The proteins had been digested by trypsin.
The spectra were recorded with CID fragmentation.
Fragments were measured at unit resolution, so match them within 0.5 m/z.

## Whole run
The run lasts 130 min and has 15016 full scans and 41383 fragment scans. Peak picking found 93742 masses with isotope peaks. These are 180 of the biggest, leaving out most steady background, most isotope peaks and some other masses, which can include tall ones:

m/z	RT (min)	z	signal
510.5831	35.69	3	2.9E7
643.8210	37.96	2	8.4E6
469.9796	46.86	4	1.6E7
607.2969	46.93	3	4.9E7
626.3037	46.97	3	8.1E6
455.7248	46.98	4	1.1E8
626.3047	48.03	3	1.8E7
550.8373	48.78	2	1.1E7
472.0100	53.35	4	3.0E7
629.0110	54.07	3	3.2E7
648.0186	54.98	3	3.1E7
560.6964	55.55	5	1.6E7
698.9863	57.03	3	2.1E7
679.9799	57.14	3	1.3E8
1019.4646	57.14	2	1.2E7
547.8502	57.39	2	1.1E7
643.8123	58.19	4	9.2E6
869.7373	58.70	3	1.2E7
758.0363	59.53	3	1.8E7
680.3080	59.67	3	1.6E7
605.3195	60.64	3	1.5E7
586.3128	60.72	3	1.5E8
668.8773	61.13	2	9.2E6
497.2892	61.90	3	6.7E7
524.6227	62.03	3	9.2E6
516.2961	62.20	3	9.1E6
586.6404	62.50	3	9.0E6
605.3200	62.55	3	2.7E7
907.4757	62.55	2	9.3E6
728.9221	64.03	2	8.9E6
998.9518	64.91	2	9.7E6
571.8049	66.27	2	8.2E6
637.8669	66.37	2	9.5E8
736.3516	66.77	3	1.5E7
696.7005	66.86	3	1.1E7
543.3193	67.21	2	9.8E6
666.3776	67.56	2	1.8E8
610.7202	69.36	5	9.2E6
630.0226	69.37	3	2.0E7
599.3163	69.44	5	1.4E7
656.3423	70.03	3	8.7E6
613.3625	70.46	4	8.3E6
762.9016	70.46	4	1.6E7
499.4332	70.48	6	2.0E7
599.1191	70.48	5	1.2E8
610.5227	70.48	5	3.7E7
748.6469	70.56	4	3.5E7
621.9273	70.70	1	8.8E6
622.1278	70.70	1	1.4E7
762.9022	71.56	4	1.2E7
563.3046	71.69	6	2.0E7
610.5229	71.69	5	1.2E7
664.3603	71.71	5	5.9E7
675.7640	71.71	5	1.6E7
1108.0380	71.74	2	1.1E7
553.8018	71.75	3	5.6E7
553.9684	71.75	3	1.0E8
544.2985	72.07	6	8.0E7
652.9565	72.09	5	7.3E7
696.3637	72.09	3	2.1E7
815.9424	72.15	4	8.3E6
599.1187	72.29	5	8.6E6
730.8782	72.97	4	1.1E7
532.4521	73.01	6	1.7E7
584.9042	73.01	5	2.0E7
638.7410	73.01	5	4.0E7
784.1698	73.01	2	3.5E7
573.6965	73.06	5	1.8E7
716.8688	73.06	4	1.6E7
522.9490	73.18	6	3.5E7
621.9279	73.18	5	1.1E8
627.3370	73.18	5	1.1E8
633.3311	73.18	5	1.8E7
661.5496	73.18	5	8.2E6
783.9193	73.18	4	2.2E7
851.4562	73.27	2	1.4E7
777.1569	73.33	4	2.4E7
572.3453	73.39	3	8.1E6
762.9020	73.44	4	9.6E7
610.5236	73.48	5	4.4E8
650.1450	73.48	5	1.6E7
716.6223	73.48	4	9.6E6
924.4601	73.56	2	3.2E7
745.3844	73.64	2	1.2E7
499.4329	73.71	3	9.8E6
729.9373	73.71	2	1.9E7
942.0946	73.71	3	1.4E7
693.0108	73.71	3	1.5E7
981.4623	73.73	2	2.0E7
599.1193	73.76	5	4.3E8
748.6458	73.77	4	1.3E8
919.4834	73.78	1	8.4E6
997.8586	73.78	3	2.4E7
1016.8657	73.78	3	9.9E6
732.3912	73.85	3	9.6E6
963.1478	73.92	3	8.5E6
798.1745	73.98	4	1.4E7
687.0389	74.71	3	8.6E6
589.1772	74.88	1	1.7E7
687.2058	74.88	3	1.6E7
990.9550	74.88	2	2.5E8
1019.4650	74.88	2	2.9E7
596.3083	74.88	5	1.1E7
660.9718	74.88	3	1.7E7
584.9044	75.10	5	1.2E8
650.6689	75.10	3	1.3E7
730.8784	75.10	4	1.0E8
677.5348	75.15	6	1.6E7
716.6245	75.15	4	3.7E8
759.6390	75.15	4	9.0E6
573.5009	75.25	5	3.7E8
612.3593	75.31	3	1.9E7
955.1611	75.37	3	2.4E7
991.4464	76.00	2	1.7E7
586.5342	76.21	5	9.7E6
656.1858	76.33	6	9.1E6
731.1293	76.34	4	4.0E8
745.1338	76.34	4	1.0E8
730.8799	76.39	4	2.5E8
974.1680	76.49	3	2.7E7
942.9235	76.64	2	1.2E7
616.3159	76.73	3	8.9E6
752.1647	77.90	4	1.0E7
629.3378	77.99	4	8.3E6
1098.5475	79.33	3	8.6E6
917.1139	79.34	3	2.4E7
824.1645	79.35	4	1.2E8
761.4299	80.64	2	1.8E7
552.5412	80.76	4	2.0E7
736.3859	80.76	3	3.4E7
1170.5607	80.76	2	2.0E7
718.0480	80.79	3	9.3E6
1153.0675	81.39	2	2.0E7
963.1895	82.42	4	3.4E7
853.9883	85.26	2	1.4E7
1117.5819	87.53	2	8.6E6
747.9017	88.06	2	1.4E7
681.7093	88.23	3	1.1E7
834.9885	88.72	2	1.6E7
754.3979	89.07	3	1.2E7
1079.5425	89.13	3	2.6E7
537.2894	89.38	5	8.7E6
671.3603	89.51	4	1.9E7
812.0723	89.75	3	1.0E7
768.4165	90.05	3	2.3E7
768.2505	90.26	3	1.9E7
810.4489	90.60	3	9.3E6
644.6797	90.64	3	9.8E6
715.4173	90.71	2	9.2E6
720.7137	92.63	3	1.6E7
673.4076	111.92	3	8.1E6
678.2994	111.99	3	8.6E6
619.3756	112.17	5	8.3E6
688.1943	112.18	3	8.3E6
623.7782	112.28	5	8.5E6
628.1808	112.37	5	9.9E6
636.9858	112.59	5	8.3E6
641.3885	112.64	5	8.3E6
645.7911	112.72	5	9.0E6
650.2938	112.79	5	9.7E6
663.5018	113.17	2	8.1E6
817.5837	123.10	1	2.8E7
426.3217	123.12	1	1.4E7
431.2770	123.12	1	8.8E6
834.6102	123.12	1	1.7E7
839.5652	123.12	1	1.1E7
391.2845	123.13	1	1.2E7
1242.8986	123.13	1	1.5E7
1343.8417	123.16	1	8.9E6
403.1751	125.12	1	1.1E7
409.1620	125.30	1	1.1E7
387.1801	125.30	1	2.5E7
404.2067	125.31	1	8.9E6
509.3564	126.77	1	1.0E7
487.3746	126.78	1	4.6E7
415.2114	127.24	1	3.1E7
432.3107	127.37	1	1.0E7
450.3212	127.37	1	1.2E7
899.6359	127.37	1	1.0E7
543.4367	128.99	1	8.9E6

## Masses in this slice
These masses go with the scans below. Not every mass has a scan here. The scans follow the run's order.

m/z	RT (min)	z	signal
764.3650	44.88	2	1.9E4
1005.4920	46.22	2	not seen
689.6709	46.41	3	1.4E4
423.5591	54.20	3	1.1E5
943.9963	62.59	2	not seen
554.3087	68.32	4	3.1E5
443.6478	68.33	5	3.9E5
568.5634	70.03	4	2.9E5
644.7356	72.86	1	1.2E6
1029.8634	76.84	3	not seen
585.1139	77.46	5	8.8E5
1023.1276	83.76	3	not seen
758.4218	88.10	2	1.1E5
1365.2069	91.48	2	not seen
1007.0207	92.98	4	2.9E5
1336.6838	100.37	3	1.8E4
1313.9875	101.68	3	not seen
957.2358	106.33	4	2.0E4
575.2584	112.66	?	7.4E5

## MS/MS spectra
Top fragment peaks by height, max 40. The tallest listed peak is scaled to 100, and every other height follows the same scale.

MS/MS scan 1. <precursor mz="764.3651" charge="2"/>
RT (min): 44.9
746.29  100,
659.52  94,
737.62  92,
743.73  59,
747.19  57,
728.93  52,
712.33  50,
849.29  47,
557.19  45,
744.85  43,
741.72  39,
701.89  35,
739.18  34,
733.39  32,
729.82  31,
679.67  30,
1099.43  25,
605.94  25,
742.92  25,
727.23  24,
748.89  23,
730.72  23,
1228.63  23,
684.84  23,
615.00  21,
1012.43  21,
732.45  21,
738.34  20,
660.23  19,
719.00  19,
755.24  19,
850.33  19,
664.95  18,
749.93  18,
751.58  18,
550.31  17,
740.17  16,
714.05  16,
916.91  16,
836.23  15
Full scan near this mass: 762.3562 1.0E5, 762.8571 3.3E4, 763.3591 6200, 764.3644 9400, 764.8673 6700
First choice: (cam)-LEESYHYQVFR (confidence 60%); alternatively LE(cam)ESYHYQVFR (confidence 10%); alternatively anything else (confidence 30%)
Localization is not certain.
Marked peaks for the leading candidate:
m/z 550.31: y8 2+
m/z 615.00: y9 2+
m/z 712.33: y5
m/z 755.24: p-H2O 2+
m/z 849.29: y6
m/z 850.33: y6 13C
m/z 1012.43: y7
m/z 1099.43: y8
m/z 1228.63: y9

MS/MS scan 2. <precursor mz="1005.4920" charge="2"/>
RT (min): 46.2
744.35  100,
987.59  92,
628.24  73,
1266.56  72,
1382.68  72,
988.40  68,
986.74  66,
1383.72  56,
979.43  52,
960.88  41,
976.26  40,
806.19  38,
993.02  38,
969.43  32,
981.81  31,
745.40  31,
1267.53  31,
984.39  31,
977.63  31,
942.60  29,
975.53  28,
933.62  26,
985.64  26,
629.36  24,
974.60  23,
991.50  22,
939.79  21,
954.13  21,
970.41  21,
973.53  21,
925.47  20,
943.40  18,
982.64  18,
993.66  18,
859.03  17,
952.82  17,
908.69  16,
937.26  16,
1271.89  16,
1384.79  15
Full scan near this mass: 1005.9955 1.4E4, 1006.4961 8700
First choice: GWLRDPNASPGDAGEQAIR (confidence 60%); alternatively anything else (confidence 40%)
Marked peaks:
m/z 628.24: b5
m/z 629.36: b5 13C
m/z 744.35: y7
m/z 745.40: y7 13C
m/z 979.43: b9-H2O
m/z 1266.56: b12
m/z 1267.53: b12 13C
m/z 1382.68: y14
m/z 1383.72: y14 13C

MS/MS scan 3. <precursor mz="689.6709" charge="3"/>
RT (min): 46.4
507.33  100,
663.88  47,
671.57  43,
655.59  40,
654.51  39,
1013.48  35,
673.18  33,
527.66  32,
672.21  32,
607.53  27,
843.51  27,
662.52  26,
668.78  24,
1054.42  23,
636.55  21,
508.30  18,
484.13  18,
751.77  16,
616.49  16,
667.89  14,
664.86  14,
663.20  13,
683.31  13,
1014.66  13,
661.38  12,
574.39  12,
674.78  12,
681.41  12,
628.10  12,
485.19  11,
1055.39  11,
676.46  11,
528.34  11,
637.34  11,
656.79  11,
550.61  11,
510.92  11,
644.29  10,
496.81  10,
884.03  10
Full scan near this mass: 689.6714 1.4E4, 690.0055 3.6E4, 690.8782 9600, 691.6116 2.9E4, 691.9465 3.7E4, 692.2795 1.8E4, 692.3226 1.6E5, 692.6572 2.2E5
First choice: (cam)-GWLRDPNASPGDAGEQAIR (confidence 35%); alternatively anything else (confidence 65%)
Marked peaks:
m/z 484.13: b8 2+
m/z 507.33: y10 2+
m/z 527.66: b9 2+
m/z 550.61: y11 2+
m/z 616.49: y5
m/z 662.52: b12 2+
m/z 673.18: y6
m/z 884.03: y17 2+
m/z 1013.48: y10
m/z 1014.66: y10 13C
m/z 1054.42: b9
m/z 1055.39: b9 13C

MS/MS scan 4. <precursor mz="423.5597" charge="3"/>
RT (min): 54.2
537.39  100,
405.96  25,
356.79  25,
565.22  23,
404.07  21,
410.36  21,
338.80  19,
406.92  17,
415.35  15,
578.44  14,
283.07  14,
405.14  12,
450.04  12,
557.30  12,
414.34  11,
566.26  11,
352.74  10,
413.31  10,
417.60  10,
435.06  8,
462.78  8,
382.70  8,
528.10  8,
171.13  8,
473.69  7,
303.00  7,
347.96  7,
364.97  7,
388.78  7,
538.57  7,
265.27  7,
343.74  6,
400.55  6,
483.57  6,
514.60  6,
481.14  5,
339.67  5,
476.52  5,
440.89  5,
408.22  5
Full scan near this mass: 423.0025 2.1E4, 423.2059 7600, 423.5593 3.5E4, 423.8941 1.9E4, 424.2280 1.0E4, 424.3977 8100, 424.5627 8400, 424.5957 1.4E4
First choice: LKN(deam)SLFDFQR (confidence 90%)
Marked peaks:
m/z 283.07: y4 2+
m/z 303.00: y2
m/z 352.74: b6 2+
m/z 356.79: y5 2+
m/z 410.36: b7 2+
m/z 413.31: y6 2+
m/z 417.60: p-H2O 3+
m/z 450.04: y3
m/z 557.30: b5
m/z 565.22: y4
m/z 566.26: y4 13C
m/z 578.44: y9 2+

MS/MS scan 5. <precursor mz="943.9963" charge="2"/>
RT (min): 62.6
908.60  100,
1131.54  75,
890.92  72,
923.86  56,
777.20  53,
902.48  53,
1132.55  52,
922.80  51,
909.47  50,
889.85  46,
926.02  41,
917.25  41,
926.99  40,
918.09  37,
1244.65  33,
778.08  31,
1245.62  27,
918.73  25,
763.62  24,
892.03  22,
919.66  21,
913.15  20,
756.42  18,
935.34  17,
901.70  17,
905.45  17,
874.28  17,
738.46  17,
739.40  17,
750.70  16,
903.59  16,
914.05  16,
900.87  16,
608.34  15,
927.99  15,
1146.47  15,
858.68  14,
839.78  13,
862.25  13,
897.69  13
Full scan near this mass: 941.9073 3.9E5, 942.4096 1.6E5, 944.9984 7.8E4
First choice: QTQVSVLPEGGE(cam)TPLFK (confidence 30%); alternatively anything else (confidence 70%)
Marked peaks:
m/z 738.46: b7-H2O
m/z 756.42: b7
m/z 905.45: y8
m/z 1131.54: y10
m/z 1132.55: y10 13C
m/z 1244.65: y11
m/z 1245.62: y11 13C

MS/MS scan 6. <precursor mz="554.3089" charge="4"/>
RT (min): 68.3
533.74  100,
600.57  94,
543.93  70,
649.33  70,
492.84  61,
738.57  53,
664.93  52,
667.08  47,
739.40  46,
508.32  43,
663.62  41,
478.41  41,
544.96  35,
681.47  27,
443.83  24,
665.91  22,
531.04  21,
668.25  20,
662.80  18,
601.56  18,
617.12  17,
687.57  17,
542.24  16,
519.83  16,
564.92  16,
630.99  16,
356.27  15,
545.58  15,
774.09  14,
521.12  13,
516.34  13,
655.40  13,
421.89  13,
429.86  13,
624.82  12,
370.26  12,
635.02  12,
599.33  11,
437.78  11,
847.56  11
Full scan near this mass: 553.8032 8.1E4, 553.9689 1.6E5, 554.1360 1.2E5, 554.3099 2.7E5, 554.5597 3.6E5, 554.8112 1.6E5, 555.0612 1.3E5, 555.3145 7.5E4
First choice: VHNVAFAFELMLDGGLKKPK (confidence 90%)
Marked peaks:
m/z 370.26: b7 2+
m/z 421.89: y8 2+
m/z 443.83: b8 2+ or y12 3+
m/z 478.41: y9 2+
m/z 492.84: y13 3+
m/z 508.32: b9 2+
m/z 521.12: b5
m/z 543.93: y10 2+
m/z 564.92: b10 2+
m/z 600.57: y11 2+
m/z 664.93: y12 2+
m/z 738.57: y13 2+
m/z 774.09: y14 2+
m/z 847.56: y15 2+

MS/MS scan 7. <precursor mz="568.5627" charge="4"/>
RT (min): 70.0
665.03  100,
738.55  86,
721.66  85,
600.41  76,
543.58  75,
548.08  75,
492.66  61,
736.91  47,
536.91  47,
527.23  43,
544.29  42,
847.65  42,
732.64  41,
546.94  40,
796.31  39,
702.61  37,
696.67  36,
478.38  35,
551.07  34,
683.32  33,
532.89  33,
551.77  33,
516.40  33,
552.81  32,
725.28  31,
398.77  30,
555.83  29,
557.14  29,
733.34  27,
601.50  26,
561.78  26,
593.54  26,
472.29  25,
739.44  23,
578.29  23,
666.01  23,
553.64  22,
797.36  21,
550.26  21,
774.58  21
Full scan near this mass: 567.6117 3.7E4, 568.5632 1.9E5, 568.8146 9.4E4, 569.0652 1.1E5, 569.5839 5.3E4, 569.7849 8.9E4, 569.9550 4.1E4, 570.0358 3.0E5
First choice: (cam)-VHNVAFAFELMLDGGLKKPK (confidence 20%); alternatively VH(cam)NVAFAFELMLDGGLKKPK (confidence 10%); alternatively anything else (confidence 70%)
Localization is not certain.
Marked peaks for the leading candidate:
m/z 398.77: b7 2+
m/z 472.29: b8 2+
m/z 536.91: b9 2+
m/z 544.29: y10 2+
m/z 550.26: a5
m/z 578.29: b5
m/z 593.54: b10 2+
m/z 600.41: y11 2+
m/z 665.03: y12 2+
m/z 725.28: b6
m/z 738.55: y13 2+
m/z 796.31: b7
m/z 797.36: b7 13C
m/z 847.65: y15 2+

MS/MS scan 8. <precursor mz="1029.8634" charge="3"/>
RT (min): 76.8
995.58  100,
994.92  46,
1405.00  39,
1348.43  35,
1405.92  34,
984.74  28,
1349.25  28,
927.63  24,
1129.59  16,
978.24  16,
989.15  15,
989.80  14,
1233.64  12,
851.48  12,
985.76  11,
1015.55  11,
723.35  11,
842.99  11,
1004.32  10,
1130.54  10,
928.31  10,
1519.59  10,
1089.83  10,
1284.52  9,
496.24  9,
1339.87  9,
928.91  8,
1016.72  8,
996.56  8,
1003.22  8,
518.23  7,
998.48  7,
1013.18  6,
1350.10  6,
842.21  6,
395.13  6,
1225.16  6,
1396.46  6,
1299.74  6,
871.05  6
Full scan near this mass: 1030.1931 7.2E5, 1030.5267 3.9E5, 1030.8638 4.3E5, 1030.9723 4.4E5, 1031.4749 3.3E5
First choice: (cam)-AFADAMEVIPSTLAENAGLNPISTVTELR (confidence 30%); alternatively AFADAMEVIPSTLAE(cam)NAGLNPISTVTELR (confidence 5%); alternatively anything else (confidence 65%)
Localization is not certain.
Marked peaks for the leading candidate:
m/z 518.23: y4
m/z 842.99: y16 2+
m/z 984.74: y19-H2O 2+
m/z 998.48: y9-NH3
m/z 1015.55: y9
m/z 1016.72: y9 13C
m/z 1089.83: y21-H2O 2+
m/z 1129.59: y10
m/z 1130.54: y10 13C
m/z 1299.74: y12

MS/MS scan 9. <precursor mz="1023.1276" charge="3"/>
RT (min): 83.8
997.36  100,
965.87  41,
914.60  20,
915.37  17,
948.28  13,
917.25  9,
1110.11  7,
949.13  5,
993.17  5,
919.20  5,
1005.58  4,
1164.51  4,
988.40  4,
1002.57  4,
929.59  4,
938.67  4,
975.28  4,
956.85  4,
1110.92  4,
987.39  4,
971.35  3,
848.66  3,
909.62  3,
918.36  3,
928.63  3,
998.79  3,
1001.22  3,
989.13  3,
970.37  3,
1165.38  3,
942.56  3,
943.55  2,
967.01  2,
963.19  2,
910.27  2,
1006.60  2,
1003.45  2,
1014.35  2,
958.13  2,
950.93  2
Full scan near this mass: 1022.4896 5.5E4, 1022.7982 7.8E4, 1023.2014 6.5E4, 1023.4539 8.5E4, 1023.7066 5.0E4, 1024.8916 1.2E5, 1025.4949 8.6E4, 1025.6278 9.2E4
First choice: unassigned

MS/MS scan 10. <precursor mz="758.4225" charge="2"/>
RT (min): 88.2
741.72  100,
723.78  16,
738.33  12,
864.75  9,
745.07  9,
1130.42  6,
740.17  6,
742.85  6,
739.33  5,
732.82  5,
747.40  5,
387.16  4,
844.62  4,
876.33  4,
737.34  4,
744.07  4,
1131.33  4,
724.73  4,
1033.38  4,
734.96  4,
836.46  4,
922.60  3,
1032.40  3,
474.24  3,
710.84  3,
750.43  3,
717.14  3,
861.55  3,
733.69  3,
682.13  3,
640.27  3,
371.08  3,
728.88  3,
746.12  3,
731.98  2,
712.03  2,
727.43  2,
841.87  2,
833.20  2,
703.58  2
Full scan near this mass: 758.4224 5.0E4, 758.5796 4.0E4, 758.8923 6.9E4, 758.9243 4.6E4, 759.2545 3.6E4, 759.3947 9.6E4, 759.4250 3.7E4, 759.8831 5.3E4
First choice: AWILGVC(cam)LESLVR (confidence 90%)
Marked peaks:
m/z 371.08: b3
m/z 387.16: y3
m/z 474.24: y4
m/z 640.27: b6
m/z 876.33: y7
m/z 1032.40: y9

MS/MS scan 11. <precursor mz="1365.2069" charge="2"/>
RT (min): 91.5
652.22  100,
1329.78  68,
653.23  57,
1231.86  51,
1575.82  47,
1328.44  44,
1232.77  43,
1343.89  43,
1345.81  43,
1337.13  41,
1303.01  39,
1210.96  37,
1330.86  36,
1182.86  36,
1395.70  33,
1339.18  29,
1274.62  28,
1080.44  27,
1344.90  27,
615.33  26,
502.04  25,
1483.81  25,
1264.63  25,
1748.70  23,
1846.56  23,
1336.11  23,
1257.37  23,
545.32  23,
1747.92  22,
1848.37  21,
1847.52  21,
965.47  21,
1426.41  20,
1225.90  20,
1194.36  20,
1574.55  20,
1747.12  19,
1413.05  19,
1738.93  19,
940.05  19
First choice: (cam)-SEVEIPATVTAFVFEEDGVPVPALR (confidence 30%); alternatively anything else (confidence 70%)
Marked peaks:
m/z 502.04: b4
m/z 615.33: b5
m/z 652.22: y6
m/z 965.47: b9-H2O
m/z 1274.62: a12
m/z 1328.44: y12
m/z 1574.55: y14

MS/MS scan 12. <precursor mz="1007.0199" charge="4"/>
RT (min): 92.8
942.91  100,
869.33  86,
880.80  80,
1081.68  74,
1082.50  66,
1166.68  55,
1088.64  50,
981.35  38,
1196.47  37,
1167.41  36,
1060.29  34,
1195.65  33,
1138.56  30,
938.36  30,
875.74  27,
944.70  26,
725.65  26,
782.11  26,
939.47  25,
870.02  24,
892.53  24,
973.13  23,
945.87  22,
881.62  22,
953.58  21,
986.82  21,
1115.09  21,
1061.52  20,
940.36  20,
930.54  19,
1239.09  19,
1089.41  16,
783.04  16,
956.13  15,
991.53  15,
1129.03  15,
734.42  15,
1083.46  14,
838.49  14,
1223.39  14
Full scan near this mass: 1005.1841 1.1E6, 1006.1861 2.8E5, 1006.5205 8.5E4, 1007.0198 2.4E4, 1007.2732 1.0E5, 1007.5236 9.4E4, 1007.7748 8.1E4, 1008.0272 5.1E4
First choice: QALQGDAVPVFDLLILGVGPDGHTC(cam)SLFPDHPLLQER (confidence 90%)
Marked peaks:
m/z 892.53: y7
m/z 1060.29: b21 2+ or y18 2+
m/z 1081.68: y29 3+
m/z 1088.64: y19 2+ or b22 2+
m/z 1166.68: y21 2+
m/z 1195.65: y33 3+
m/z 1223.39: y22 2+

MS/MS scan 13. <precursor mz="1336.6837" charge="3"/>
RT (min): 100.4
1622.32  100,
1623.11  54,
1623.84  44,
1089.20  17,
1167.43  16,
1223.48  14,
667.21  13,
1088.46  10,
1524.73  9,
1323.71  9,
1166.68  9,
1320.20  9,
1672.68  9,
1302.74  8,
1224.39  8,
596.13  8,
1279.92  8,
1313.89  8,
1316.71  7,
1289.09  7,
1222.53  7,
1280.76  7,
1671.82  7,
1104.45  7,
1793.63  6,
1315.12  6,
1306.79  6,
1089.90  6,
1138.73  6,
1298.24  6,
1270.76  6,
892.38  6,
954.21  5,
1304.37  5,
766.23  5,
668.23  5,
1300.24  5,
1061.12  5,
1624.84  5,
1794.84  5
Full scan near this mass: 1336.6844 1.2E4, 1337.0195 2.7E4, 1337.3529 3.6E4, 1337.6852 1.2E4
Compared with scan 12, the neutral mass is about 17.02 Da lighter. Recurring here: scan 12's y7, y21 2+ and y22 2+.
First choice: (pyro)-QALQGDAVPVFDLLILGVGPDGHTC(cam)SLFPDHPLLQER (confidence 90%)
Marked peaks:
m/z 596.13: b6
m/z 667.21: b7
m/z 668.23: b7 13C
m/z 766.23: b8
m/z 892.38: y7
m/z 1088.46: y19 2+
m/z 1104.45: y9
m/z 1166.68: y21 2+
m/z 1223.48: y22 2+
m/z 1279.92: y23 2+
m/z 1622.32: y29 2+

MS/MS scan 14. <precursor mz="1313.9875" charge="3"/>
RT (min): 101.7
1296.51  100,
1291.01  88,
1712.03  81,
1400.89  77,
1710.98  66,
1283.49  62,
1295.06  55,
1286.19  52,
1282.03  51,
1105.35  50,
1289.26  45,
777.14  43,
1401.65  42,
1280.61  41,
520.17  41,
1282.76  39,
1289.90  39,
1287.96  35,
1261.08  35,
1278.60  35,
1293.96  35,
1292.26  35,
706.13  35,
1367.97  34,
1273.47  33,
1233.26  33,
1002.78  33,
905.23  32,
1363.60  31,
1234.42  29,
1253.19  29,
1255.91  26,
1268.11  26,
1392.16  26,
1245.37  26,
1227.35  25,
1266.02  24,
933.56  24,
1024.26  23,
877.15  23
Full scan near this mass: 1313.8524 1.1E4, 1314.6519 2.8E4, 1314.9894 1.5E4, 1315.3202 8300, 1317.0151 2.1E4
First choice: no confident match

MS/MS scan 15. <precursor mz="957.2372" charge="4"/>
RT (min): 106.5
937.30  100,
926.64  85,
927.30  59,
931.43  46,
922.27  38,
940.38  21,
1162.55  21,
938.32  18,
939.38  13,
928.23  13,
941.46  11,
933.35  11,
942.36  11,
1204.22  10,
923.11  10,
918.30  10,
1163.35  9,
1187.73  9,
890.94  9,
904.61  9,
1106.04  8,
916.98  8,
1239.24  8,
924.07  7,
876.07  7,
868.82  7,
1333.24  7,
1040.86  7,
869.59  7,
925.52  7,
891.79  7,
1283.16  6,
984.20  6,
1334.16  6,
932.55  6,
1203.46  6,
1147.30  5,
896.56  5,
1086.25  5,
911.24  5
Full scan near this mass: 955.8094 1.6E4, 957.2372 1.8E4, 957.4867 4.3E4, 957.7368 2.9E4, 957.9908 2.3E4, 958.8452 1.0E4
First choice: (cam)-LTEVQSIITATSANTELVLETLSQMDDLEEFLSK (confidence 25%); alternatively anything else (confidence 75%)
Marked peaks:
m/z 1086.25: b20 2+

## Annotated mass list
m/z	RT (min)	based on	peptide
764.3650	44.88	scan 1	(cam)-LEESYHYQVFR (uncertain)
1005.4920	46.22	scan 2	GWLRDPNASPGDAGEQAIR (uncertain)
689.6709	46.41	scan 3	(cam)-GWLRDPNASPGDAGEQAIR (only a guess)
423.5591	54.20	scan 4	LKN(deam)SLFDFQR
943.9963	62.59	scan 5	QTQVSVLPEGGE(cam)TPLFK (only a guess)
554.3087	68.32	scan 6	VHNVAFAFELMLDGGLKKPK
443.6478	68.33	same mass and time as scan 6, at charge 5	VHNVAFAFELMLDGGLKKPK
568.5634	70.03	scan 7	(cam)-VHNVAFAFELMLDGGLKKPK (only a guess)
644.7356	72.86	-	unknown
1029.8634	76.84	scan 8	(cam)-AFADAMEVIPSTLAENAGLNPISTVTELR (only a guess)
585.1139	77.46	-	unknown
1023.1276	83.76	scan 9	unknown
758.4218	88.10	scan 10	AWILGVC(cam)LESLVR
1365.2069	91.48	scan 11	(cam)-SEVEIPATVTAFVFEEDGVPVPALR (only a guess)
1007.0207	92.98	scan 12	QALQGDAVPVFDLLILGVGPDGHTC(cam)SLFPDHPLLQER
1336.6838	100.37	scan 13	(pyro)-QALQGDAVPVFDLLILGVGPDGHTC(cam)SLFPDHPLLQER
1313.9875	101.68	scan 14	unknown
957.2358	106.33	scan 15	(cam)-LTEVQSIITATSANTELVLETLSQMDDLEEFLSK (only a guess)
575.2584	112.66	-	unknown